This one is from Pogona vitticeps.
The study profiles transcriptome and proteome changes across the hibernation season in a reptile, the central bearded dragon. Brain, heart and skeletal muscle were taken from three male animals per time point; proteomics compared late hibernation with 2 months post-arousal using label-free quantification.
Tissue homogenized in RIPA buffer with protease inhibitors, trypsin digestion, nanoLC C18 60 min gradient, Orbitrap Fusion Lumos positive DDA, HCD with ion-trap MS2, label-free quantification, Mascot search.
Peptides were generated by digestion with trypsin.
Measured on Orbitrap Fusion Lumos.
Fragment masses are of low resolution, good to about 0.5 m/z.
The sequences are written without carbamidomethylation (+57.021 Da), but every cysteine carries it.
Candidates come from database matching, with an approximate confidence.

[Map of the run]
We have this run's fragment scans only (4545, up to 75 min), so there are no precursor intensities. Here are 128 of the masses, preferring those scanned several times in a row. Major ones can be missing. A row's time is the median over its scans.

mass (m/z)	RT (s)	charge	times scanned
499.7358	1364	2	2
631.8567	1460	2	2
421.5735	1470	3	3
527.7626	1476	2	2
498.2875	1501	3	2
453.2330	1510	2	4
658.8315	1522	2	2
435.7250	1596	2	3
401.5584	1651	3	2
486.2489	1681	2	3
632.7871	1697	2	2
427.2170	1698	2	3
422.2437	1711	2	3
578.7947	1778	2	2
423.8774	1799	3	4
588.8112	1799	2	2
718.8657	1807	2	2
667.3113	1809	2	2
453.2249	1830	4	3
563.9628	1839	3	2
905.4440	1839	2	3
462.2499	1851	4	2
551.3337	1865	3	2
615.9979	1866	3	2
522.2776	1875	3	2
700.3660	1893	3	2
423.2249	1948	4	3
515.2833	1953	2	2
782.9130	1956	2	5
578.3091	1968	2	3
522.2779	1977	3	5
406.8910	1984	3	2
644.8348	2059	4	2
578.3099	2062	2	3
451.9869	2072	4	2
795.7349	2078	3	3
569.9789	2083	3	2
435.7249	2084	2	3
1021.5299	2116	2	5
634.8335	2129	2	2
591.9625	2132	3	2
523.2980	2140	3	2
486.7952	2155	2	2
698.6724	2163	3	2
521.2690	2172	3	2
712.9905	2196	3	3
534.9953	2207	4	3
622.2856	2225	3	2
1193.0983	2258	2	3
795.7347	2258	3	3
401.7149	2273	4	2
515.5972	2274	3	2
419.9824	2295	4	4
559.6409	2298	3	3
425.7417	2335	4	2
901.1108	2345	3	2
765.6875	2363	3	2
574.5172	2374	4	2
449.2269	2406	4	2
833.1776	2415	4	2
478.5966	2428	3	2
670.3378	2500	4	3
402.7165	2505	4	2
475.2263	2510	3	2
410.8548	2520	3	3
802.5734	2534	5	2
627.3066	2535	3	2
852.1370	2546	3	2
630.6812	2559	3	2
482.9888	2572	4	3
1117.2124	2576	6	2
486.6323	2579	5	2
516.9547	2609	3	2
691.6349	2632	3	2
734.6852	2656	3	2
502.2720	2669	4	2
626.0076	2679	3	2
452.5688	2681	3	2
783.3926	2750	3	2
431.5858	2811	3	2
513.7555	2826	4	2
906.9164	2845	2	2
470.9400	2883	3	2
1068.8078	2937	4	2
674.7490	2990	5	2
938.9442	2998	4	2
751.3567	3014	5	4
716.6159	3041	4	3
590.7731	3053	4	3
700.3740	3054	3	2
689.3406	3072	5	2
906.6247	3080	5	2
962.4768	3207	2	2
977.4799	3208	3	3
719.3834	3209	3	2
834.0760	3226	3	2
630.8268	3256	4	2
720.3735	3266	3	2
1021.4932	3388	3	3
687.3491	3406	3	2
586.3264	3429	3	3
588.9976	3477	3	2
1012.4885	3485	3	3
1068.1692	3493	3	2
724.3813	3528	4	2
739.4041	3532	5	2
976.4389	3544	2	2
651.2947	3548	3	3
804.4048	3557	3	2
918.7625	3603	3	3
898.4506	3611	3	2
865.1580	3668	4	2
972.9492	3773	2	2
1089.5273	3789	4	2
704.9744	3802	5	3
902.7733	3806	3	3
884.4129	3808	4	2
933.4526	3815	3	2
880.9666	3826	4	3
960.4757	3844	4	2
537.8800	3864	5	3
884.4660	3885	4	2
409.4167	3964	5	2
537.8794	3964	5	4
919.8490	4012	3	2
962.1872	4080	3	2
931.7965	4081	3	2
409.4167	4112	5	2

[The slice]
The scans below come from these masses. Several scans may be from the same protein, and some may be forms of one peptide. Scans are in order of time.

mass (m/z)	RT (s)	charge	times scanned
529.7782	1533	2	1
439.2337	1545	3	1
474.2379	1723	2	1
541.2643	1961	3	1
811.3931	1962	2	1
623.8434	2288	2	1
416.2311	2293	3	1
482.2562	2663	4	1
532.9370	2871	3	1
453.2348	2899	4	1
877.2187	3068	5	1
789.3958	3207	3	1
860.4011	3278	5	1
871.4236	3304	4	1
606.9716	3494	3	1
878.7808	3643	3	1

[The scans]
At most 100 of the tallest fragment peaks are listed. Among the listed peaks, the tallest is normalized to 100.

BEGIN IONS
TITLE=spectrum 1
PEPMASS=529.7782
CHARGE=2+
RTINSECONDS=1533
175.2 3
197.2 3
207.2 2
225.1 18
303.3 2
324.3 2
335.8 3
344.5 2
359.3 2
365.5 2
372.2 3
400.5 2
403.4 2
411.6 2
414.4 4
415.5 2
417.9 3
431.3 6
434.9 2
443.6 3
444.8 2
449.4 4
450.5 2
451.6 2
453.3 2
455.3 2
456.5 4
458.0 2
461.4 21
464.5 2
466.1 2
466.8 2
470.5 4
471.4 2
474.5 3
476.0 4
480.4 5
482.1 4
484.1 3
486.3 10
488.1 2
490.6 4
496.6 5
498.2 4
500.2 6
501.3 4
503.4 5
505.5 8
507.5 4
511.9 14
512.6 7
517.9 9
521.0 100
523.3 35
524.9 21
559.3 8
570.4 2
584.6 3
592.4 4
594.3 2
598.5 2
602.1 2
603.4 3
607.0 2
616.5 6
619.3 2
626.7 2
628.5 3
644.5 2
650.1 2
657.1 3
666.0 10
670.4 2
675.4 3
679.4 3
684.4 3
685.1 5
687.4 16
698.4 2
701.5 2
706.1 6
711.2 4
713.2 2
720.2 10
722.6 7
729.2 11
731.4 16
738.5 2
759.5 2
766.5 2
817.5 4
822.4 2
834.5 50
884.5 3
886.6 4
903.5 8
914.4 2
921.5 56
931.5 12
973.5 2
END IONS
Sequence: HSFQKQQR
Estimated probability: 99%
From: Alpha-adducin (ADD1, A0A6J0V1Q7)
Fragment annotation:
ion	m/z
y1+	175.2
y2+	303.3
y3+	431.3
y4+	559.3
y5+	687.4
y6+	834.5
y7+	921.5
y7++	461.4
b2+	225.1
b3+	372.2
b4+	500.2
b5+	628.5
b7+	884.5
y5-NH3+	670.4
y6-NH3+	817.5
y7-H2O+	903.5
b6-H2O+	738.5
a2+	197.2
parent-H2O++	521.0

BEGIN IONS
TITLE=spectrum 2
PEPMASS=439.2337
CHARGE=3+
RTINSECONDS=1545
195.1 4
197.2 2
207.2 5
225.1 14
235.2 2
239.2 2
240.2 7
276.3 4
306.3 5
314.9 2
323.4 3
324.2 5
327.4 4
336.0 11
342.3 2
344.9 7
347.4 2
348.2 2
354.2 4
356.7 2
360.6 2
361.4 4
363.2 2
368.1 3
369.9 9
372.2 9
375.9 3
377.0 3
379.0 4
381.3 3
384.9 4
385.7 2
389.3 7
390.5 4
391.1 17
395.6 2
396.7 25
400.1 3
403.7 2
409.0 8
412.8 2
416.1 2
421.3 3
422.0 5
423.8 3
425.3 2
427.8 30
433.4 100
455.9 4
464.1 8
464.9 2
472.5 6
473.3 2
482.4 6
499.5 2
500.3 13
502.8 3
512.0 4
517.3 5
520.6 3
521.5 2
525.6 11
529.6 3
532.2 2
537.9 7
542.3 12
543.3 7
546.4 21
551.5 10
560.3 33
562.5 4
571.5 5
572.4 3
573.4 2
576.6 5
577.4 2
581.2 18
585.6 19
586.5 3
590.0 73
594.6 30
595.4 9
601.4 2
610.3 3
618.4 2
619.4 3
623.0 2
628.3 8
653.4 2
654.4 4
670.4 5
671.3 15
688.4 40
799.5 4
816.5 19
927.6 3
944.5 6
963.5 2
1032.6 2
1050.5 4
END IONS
Relative to scan 1, the neutral mass is about 257.14 Da heavier. Recurring here: scan 1's b2+, b3+, b4+ and b5+. Shifted by that mass, divided by the ion's charge: that scan's y2+ to 560.3 (y4+ here), y3+ to 688.4 (y5+ here), y4+ to 816.5 (y6+ here), y5+ to 944.5 (y7+ here), y7++ to 590.0 (y9++ here).
Sequence: HSFQKQQREK
Estimated probability: 99%
From: Alpha-adducin (ADD1, A0A6J0V1Q7)
Fragment annotation:
ion	m/z
y2+	276.3
y4+	560.3
y5+	688.4
y6+	816.5
y7+	944.5
y8++	546.4
y9++	590.0
b2+	225.1
b3+	372.2
b4+	500.3
b5+	628.3
b9++	585.6
y4-H2O+	542.3
b3-H2O+	354.2
b5-H2O+	610.3
b6-H2O++	369.9
parent-H2O+++	433.4

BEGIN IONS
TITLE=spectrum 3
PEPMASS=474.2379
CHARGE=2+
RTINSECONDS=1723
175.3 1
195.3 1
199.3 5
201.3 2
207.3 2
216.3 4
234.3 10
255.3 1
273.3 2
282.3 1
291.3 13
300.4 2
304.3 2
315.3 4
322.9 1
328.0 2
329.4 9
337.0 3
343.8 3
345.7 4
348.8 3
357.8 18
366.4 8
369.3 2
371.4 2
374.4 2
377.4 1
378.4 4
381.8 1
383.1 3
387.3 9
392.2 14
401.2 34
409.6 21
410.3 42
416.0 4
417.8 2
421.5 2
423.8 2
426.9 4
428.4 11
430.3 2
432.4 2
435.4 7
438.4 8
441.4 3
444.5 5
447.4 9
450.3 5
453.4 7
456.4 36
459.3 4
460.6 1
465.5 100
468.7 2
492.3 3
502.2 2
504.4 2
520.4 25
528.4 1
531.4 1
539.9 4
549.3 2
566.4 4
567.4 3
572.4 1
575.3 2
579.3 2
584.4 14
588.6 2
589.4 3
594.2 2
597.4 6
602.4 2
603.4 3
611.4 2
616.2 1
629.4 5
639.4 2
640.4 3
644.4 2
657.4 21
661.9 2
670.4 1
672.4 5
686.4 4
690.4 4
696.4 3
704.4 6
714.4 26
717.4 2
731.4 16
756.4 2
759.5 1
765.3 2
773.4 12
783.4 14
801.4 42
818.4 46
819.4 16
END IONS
Sequence: unknown

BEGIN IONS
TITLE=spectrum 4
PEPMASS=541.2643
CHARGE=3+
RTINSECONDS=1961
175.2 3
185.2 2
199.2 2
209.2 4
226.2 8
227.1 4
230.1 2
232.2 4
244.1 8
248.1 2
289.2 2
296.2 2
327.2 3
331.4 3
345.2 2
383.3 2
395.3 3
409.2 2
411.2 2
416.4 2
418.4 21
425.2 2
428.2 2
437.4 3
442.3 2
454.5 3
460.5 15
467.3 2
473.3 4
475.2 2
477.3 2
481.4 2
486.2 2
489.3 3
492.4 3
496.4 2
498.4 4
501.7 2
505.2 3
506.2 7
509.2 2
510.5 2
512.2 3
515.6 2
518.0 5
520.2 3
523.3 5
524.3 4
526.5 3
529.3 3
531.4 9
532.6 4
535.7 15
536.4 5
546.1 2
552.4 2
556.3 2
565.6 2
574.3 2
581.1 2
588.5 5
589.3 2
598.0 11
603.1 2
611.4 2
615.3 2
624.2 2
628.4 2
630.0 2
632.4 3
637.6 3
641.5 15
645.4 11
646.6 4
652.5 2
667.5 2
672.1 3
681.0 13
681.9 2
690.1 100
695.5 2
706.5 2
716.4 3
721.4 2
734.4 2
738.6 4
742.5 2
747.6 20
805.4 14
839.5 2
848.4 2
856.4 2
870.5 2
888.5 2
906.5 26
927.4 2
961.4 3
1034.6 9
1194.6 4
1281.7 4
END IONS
Sequence: KDPSCKTCNISVGR
Estimated probability: 99%
From: Phytanoyl-CoA hydroxylase-interacting protein-like isoform X1 (PHYHIPL, A0ABM5G0R1)
Fragment annotation:
ion	m/z
y1+	175.2
y2+	232.2
y3+	331.4
y4+	418.4
y5+	531.4
y6+	645.4
y7+	805.4
y8+	906.5
y9+	1034.6
y9++	518.0
y10+	1194.6
y10++	598.0
y11+	1281.7
y11++	641.5
y12++	690.1
y12+++	460.5
y13++	747.6
b2+	244.1
b4+	428.2
b6+	716.4
b8++	489.3
y8-H2O+	888.5
y12-H2O++	681.0
b2-H2O+	226.2
parent-H2O+++	535.7

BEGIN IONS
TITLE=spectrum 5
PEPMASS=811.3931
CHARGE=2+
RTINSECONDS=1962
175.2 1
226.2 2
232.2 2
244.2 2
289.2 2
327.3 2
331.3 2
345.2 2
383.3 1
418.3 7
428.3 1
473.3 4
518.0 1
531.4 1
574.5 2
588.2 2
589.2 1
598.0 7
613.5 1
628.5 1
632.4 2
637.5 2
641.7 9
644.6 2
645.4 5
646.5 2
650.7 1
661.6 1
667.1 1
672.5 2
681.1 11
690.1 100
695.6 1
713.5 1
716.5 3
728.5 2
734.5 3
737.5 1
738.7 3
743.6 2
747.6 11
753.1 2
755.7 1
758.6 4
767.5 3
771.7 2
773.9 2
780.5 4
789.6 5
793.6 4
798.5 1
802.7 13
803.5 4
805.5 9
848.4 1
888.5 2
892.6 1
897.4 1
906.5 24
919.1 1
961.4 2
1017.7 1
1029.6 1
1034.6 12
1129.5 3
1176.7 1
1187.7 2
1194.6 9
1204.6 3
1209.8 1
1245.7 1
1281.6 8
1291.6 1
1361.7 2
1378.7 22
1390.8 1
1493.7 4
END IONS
Same neutral mass as scan 4, in a different charge state and at about the same time. The peaks in common include scan 4's y8+, y9+, y10+, y10++, y11+, y11++, y12++ and y13++.
Sequence: KDPSCKTCNISVGR
Estimated probability: 99%
From: Phytanoyl-CoA hydroxylase-interacting protein-like isoform X1 (PHYHIPL, A0ABM5G0R1)
Fragment annotation:
ion	m/z
y1+	175.2
y2+	232.2
y3+	331.3
y4+	418.3
y5+	531.4
y6+	645.4
y7+	805.5
y8+	906.5
y9+	1034.6
y10+	1194.6
y10++	598.0
y11+	1281.6
y11++	641.7
y12+	1378.7
y12++	690.1
y13+	1493.7
y13++	747.6
b2+	244.2
b5+	588.2
b6+	716.5
b10+	1204.6
b11+	1291.6
y8-H2O+	888.5
y12-H2O++	681.1
b2-H2O+	226.2
b10-NH3+	1187.7
parent-H2O++	802.7
y6+ isotope	646.5

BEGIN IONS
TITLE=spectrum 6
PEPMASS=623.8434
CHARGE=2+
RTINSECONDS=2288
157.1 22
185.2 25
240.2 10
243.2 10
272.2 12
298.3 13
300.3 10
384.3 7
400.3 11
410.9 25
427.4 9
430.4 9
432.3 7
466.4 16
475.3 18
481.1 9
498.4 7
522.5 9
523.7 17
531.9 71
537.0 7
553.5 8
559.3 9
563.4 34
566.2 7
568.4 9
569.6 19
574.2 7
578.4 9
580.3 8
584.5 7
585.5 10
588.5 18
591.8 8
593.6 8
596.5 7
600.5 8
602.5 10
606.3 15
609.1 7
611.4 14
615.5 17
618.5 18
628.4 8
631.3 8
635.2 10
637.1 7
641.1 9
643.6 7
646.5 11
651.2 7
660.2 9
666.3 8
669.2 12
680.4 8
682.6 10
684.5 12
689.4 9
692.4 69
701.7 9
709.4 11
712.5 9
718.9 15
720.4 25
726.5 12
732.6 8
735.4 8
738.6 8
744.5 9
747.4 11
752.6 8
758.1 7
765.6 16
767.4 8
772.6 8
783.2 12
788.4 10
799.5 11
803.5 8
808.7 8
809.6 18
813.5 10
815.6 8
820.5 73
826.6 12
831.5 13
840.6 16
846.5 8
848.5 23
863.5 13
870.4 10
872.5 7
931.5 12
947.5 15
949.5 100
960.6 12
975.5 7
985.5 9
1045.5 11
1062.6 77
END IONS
Sequence: AIIEKEYQPR
Estimated probability: 99%
From: Alpha-adducin (ADD1, A0A6J0V1Q7)
Fragment annotation:
ion	m/z
y2+	272.2
y3+	400.3
y4+	563.4
y5+	692.4
y6+	820.5
y6++	410.9
y7+	949.5
y7++	475.3
y8+	1062.6
y8++	531.9
y9++	588.5
b2+	185.2
b3+	298.3
b4+	427.4
b6+	684.5
b8+	975.5
y6-NH3+	803.5
y7-H2O+	931.5
y8-NH3+	1045.5
a2+ or y1-H2O+	157.1

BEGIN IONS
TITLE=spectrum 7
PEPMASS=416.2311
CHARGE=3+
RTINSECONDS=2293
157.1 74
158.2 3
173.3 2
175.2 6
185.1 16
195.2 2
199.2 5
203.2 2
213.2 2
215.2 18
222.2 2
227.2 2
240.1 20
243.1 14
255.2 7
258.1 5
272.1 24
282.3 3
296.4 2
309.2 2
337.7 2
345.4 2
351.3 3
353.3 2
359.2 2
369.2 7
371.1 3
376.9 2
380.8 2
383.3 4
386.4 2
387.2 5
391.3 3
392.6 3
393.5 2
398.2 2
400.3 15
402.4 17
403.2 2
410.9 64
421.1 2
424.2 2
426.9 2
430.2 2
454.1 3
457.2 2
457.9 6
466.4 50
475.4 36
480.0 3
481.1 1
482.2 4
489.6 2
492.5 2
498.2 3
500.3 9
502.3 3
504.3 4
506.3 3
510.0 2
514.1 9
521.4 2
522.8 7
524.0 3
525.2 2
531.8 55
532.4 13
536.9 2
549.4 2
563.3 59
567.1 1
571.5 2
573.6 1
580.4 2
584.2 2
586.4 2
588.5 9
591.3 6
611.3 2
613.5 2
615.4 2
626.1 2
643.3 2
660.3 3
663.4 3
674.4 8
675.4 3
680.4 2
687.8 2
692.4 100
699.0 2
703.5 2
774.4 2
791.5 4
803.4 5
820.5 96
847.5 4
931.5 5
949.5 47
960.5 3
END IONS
The same neutral mass as scan 6, in a different charge state and at about the same time. Shared peaks include that scan's y4+, y5+, y6+, y6++, y7+, y7++, y8++ and y9++.
Sequence: AIIEKEYQPR
Estimated probability: 99%
From: Alpha-adducin (ADD1, A0A6J0V1Q7)
Fragment annotation:
ion	m/z
y1+	175.2
y2+	272.1
y3+	400.3
y4+	563.3
y5+	692.4
y6+	820.5
y6++	410.9
y7+	949.5
y7++	475.4
y8++	531.8
y9++	588.5
b2+	185.1
b7+	847.5
y2-NH3+	255.2
y5-H2O+	674.4
y7-H2O++	466.4
y1-H2O+ or a2+	157.1
y5-H2O+ isotope	675.4

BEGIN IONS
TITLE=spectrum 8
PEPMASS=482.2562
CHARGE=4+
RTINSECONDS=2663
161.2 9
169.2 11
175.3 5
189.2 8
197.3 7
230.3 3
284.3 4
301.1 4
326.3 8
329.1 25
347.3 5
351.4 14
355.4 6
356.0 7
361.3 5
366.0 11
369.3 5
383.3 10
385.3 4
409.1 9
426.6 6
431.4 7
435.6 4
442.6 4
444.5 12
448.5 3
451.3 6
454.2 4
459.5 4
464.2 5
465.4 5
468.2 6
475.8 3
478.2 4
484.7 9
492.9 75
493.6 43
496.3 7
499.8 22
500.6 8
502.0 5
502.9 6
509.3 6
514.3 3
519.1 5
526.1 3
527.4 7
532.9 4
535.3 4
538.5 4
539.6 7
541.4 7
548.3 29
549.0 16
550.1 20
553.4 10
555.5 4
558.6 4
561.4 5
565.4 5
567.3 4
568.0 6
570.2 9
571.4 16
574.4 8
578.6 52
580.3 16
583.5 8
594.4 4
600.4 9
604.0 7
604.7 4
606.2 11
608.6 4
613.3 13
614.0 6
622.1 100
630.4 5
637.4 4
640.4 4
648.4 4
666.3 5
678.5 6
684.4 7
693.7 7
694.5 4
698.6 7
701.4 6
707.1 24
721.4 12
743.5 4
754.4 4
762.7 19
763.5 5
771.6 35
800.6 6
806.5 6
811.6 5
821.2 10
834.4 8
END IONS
Sequence: TSPVEGLSGNPADLEKRR
Estimated probability: 99%
From: Calcium-transporting ATPase (ATP2B4, A0ABM5G715)
Fragment annotation:
ion	m/z
y1+	175.3
y5+	701.4
y5++	351.4
y7++	444.5
y8++	492.9
y9++	550.1
y10++	578.6
y11++	622.1
y13++	707.1
y14++	771.6
y15++	821.2
y16+++	580.3
b2+	189.2
b4+	385.3
b5+	514.3
a2+	161.2
b6+ or y4-NH3+	571.4

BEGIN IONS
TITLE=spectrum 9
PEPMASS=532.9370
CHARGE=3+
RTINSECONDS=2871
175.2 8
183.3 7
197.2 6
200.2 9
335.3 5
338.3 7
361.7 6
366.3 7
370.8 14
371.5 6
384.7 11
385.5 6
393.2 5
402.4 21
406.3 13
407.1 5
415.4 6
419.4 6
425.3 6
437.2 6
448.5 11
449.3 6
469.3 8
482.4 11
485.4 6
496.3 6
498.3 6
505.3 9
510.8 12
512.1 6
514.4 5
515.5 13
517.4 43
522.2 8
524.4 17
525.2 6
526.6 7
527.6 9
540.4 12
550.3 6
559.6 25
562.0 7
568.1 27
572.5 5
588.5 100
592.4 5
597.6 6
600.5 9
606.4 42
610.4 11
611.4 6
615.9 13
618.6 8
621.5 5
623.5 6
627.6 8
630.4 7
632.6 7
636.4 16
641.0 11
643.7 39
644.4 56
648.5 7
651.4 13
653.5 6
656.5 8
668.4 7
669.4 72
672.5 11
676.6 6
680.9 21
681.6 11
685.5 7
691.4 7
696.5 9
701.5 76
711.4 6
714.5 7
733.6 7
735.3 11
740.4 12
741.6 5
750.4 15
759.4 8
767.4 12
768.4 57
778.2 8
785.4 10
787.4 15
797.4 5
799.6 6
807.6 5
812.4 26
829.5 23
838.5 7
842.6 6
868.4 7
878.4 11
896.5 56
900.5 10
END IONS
Sequence: SLHSDEVQIADQVR
Estimated probability: 99%
From: IQ motif and SEC7 domain-containing protein 1 isoform X1 (IQSEC1, A0ABM5FK67)
Fragment annotation:
ion	m/z
y1+	175.2
y3+	402.4
y4+	517.4
y5+	588.5
y6+	701.5
y7+	829.5
y7++	415.4
y11++	630.4
b3+	338.3
b4+	425.3
b5+	540.4
b6+	669.4
b7+	768.4
b7++	384.7
b8+	896.5
b9++	505.3
y7-NH3+	812.4
b5-H2O+	522.2
b7-H2O+	750.4

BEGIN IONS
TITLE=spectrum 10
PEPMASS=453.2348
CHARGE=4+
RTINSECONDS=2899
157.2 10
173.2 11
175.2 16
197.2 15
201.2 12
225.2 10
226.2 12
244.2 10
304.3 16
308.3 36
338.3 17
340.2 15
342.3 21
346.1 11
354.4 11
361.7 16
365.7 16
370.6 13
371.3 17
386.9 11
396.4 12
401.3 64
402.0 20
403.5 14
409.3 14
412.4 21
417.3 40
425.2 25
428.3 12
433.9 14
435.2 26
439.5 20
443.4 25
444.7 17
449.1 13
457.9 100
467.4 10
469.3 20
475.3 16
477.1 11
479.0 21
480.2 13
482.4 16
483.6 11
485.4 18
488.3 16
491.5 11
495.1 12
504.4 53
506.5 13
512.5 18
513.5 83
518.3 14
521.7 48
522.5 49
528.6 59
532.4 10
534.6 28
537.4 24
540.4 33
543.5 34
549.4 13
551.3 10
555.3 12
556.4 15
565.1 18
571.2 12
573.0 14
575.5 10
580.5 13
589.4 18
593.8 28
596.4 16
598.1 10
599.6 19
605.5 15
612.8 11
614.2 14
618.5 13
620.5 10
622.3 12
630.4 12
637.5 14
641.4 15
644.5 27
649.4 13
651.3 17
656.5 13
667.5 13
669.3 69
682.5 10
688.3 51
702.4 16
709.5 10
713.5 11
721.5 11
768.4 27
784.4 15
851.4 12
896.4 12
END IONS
Compared with scan 9, this peptide measures about 213.12 Da heavier. Recurring here: scan 9's b3+, b4+, b5+, b6+, b7+, b8+ and y1+. Shifted by that mass, divided by the ion's charge: scan 9's y7++ to 521.7 (y9++ here).
Sequence: SLHSDEVQIADQVRGR
Estimated probability: 99%
From: IQ motif and SEC7 domain-containing protein 1 isoform X1 (IQSEC1, A0ABM5FK67)
Fragment annotation:
ion	m/z
y1+	175.2
y5++	308.3
y7++	401.3
y8++	457.9
y9++	521.7
b2+	201.2
b3+	338.3
b4+	425.2
b5+	540.4
b6+	669.3
b7+	768.4
b8+	896.4

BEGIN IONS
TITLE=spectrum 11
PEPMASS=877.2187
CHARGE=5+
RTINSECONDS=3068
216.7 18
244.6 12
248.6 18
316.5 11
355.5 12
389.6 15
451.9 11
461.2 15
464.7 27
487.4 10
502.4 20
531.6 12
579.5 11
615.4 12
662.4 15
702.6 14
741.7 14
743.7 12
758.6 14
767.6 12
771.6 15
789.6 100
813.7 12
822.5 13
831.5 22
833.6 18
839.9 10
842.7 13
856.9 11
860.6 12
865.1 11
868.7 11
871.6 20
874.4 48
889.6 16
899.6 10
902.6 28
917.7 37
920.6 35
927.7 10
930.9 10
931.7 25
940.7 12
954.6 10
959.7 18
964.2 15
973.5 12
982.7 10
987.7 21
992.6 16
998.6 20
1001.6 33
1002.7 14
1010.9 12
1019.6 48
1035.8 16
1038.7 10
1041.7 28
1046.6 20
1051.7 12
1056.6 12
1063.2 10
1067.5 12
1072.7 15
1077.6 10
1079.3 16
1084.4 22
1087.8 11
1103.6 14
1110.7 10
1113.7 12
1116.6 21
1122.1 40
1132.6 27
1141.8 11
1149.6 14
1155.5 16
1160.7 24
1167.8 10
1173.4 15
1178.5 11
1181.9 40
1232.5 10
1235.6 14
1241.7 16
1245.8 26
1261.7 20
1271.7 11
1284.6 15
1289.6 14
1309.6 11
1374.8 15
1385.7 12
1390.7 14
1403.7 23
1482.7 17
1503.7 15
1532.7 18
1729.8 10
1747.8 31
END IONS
Sequence: SKDAEMGNSVIEENEMKKPYQLISQENENEKPLDSETK
Estimated probability: 99%
From: Amino acid transporter (SLC1A3, A0A6J0TUR8)
Fragment annotation:
ion	m/z
y5+	579.5
y7+	789.6
y8+	917.7
y9+	1046.6
y10+	1160.7
y11+	1289.6
y12+	1403.7
y12++	702.6
y13+	1532.7
y15+	1747.8
y17++	987.7
y20++	1181.9
y21++	1245.8
y28+++	1122.1
b6+	662.4
b8+	833.6
b9+	920.6
b10+	1019.6
b11+	1132.6
b13+	1390.7
y7-H2O+	771.6
y8-H2O+	899.6
y11-H2O+	1271.7
b10-H2O+	1001.6
b12+ or b22++	1261.7
b10-H2O+ isotope	1002.7

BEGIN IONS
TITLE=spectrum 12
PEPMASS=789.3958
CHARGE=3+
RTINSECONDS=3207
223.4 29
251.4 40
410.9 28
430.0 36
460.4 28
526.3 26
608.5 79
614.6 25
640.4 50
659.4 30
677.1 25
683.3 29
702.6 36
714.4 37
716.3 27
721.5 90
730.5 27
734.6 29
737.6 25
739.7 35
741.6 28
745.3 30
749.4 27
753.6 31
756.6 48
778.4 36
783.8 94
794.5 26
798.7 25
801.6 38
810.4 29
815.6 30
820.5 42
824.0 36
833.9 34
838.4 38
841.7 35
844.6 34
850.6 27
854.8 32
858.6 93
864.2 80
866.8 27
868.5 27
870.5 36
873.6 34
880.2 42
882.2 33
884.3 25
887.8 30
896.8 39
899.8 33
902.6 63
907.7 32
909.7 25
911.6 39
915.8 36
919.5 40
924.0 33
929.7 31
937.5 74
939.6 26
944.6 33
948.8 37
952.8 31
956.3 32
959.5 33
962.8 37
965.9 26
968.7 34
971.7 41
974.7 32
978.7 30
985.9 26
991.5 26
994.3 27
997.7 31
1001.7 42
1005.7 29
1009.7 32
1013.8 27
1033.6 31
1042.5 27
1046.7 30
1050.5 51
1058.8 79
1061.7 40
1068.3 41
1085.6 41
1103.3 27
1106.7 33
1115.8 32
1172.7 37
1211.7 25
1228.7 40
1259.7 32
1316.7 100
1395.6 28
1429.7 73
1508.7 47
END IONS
Sequence: HLDCNPTVLGSSNLHLGASAFR
Estimated probability: 99%
From: dual-specificity kinase (LOC110089670, A0A6J0V8L7)
Fragment annotation:
ion	m/z
y6+	608.5
y7+	721.5
y8+	858.6
y9+	971.7
y10+	1085.6
y11+	1172.7
y12+	1259.7
y13+	1316.7
y14+	1429.7
y16++	815.6
y17++	864.2
y18+++	614.6
y20++	1058.8
b2+	251.4
b4+	526.3
b5+	640.4
b6+	737.6
b7+	838.4
b8+	937.5
b9+	1050.5
b13+	1395.6
b14+	1508.7
b16++	880.2
a2+	223.4
a7+	810.4
parent-H2O+++	783.8

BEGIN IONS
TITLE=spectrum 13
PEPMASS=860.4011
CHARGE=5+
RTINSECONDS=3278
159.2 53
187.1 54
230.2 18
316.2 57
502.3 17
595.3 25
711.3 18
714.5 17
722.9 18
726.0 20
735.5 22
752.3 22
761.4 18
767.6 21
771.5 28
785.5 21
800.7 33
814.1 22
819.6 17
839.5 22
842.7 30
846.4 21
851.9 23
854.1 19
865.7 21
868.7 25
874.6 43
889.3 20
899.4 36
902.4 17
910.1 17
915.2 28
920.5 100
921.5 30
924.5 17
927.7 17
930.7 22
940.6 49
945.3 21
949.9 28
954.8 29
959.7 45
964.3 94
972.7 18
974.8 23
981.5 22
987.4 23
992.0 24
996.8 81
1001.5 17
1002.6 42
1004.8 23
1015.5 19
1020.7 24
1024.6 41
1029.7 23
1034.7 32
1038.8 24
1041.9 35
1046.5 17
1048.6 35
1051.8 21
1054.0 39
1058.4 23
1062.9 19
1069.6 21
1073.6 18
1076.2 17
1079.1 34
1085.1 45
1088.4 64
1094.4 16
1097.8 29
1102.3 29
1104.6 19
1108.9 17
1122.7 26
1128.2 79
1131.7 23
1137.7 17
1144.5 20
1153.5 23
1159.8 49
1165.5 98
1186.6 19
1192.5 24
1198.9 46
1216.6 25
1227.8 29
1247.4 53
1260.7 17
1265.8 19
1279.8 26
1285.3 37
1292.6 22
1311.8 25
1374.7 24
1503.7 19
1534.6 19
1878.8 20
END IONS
Sequence: DAEMGNSVIEENEMKKPYQLISQENENEKPLDSETKM
Estimated probability: 99%
From: Amino acid transporter (SLC1A3, A0A6J0TUR8)
Fragment annotation:
ion	m/z
y5+	595.3
y8+	920.5
y9+	1048.6
y13+	1534.6
y16+	1878.8
y17++	996.8
y21++	1247.4
y22+++	874.6
y26+++	1041.9
y27+++	1085.1
y28+++	1128.2
y31+++	1227.8
y32+++	1265.8
b2+	187.1
b3+	316.2
b10+	1046.5
b15++	839.5
b19++	1097.8
y8-H2O+	902.4
b9-H2O+	899.4
b18-H2O++	1024.6
a2+	159.2
y20++ or y30+++	1198.9
y8+ isotope	921.5

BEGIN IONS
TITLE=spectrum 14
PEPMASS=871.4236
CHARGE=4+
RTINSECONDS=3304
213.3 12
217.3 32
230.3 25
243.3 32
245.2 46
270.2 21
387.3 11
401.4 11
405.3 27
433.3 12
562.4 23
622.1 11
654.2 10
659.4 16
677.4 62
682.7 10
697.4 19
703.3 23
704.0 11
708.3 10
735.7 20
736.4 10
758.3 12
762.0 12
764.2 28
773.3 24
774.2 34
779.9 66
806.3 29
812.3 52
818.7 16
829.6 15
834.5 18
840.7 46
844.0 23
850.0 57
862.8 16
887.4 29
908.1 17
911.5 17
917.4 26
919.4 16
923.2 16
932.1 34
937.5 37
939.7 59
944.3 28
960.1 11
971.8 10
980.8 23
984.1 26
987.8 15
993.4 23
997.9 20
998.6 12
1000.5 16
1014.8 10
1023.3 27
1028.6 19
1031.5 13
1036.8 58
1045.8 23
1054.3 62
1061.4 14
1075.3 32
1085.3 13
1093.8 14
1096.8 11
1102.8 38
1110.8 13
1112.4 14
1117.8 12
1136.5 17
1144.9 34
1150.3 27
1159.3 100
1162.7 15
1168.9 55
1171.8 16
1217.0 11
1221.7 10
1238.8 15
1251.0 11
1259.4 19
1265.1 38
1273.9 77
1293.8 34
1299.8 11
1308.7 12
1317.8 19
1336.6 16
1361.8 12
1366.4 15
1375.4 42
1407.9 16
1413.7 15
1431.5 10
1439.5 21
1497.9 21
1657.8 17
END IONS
Sequence: TKPFPWKDGNHTLLHNPHTNPLPDGYEDEL
Estimated probability: 99%
From: Cytochrome c oxidase subunit 6A1, mitochondrial (COX6A1, A0A6J0U242)
Fragment annotation:
ion	m/z
y8+	937.5
y17++	980.8
y23++	1299.8
b2+	230.3
b8+	1000.5
b11+	1308.7
b13++	762.0
b14++	818.7
b15++	887.4
b16++	944.3
b18++	1061.4
b20++	1168.9
b21++	1217.0
b22++	1273.9
b27+++	1036.8
b28+++	1075.3
y8-H2O+	919.4
b19-H2O++	1102.8

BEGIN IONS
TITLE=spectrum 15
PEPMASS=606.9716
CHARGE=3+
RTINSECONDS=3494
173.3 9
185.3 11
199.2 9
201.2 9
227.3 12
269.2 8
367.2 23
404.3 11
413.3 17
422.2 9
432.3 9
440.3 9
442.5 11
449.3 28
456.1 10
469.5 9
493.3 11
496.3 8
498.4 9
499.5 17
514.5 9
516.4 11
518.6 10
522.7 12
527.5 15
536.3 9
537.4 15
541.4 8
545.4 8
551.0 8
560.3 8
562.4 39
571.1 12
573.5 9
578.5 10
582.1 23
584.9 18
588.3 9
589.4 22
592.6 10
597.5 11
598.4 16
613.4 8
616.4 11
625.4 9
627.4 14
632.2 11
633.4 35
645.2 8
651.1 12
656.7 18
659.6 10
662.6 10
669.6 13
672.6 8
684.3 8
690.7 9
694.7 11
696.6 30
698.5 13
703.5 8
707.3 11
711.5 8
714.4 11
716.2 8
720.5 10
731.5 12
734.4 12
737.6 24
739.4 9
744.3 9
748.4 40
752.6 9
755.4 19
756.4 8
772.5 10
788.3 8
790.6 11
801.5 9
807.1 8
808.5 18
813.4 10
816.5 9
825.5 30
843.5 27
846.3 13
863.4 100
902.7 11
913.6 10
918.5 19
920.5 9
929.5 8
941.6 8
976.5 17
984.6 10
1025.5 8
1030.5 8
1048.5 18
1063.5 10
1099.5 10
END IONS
Sequence: QVKSLAESIDDALNCR
Estimated probability: 99%
From: IQ motif and SEC7 domain-containing protein 1 isoform X1 (IQSEC1, A0ABM5FK67)
Fragment annotation:
ion	m/z
y3+	449.3
y4+	562.4
y5+	633.4
y6+	748.4
y7+	863.4
y8+	976.5
y9+	1063.5
b6+	627.4
b8+	843.5
b10++	536.3
y4-NH3+	545.4
b7-NH3+	739.4
b8-H2O+	825.5

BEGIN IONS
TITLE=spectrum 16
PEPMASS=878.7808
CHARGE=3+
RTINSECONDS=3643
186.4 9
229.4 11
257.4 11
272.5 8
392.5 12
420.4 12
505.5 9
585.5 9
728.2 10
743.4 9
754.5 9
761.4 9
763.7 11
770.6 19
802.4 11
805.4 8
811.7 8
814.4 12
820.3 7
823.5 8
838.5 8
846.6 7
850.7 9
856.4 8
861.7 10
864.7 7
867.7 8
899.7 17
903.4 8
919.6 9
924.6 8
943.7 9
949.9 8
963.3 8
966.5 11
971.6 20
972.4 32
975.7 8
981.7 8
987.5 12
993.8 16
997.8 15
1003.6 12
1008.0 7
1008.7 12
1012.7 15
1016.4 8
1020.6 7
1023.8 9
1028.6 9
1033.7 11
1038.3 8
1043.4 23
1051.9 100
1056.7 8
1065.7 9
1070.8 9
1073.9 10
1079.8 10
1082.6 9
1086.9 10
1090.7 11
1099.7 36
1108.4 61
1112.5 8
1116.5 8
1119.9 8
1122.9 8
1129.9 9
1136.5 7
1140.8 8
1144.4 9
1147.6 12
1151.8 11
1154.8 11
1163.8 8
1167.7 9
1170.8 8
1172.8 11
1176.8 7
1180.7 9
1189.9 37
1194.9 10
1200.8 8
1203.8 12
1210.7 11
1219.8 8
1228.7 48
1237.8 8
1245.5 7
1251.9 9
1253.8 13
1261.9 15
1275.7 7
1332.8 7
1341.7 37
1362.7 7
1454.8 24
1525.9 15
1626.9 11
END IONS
Sequence: GAGAYICGEETALIESLEGKQGKPR
Estimated probability: 99%
From: NADH dehydrogenase [ubiquinone] flavoprotein 1, mitochondrial (NDUFV1, A0A6J0TPK3)
Fragment annotation:
ion	m/z
y4++	229.4
y5+	585.5
y7+	770.6
y8+	899.7
y9+	1012.7
y10+	1099.7
y11+	1228.7
y12+	1341.7
y13+	1454.8
y13++	728.2
y14+	1525.9
y14++	763.7
y15+	1626.9
y18++	971.6
y19++	1051.9
y20++	1108.4
y21++	1189.9
y23++	1253.8
y10-NH3+	1082.6
y11-H2O+	1210.7

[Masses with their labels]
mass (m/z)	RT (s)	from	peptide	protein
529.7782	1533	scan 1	HSFQKQQR	ADD1
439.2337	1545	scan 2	HSFQKQQREK	ADD1
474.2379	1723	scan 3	unknown	-
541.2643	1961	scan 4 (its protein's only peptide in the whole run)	KDPSCKTCNISVGR	PHYHIPL (rests on one peptide)
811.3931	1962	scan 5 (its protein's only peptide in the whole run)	KDPSCKTCNISVGR	PHYHIPL (rests on one peptide)
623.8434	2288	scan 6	AIIEKEYQPR	ADD1
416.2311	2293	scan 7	AIIEKEYQPR	ADD1
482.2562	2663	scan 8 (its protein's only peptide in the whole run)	TSPVEGLSGNPADLEKRR	ATP2B4 (rests on one peptide)
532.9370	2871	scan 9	SLHSDEVQIADQVR	IQSEC1
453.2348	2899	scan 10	SLHSDEVQIADQVRGR	IQSEC1
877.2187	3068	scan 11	SKDAEMGNSVIEENEMKKPYQLISQENENEKPLDSETK	SLC1A3
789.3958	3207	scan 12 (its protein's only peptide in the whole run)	HLDCNPTVLGSSNLHLGASAFR	dual-specificity kinase (A0A6J0V8L7) (rests on one peptide)
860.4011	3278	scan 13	DAEMGNSVIEENEMKKPYQLISQENENEKPLDSETKM	SLC1A3
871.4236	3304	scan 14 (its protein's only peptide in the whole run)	TKPFPWKDGNHTLLHNPHTNPLPDGYEDEL	COX6A1 (rests on one peptide)
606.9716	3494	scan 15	QVKSLAESIDDALNCR	IQSEC1
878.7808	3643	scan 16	GAGAYICGEETALIESLEGKQGKPR	NDUFV1

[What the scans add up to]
- Scans 1, 2, 6 and 7: 3 peptides of Alpha-adducin (ADD1, A0A6J0V1Q7). These scans cover residues 434-443 and 605-614 of its 796 residues.
- Scans 9, 10 and 15: 3 peptides of IQ motif and SEC7 domain-containing protein 1 isoform X1 (IQSEC1, A0ABM5FK67). These scans cover residues 382-413 of its 1284 residues.
- Scans 11 and 13: 2 peptides of Amino acid transporter (SLC1A3, A0A6J0TUR8). These scans cover residues 505-543 of its 543 residues.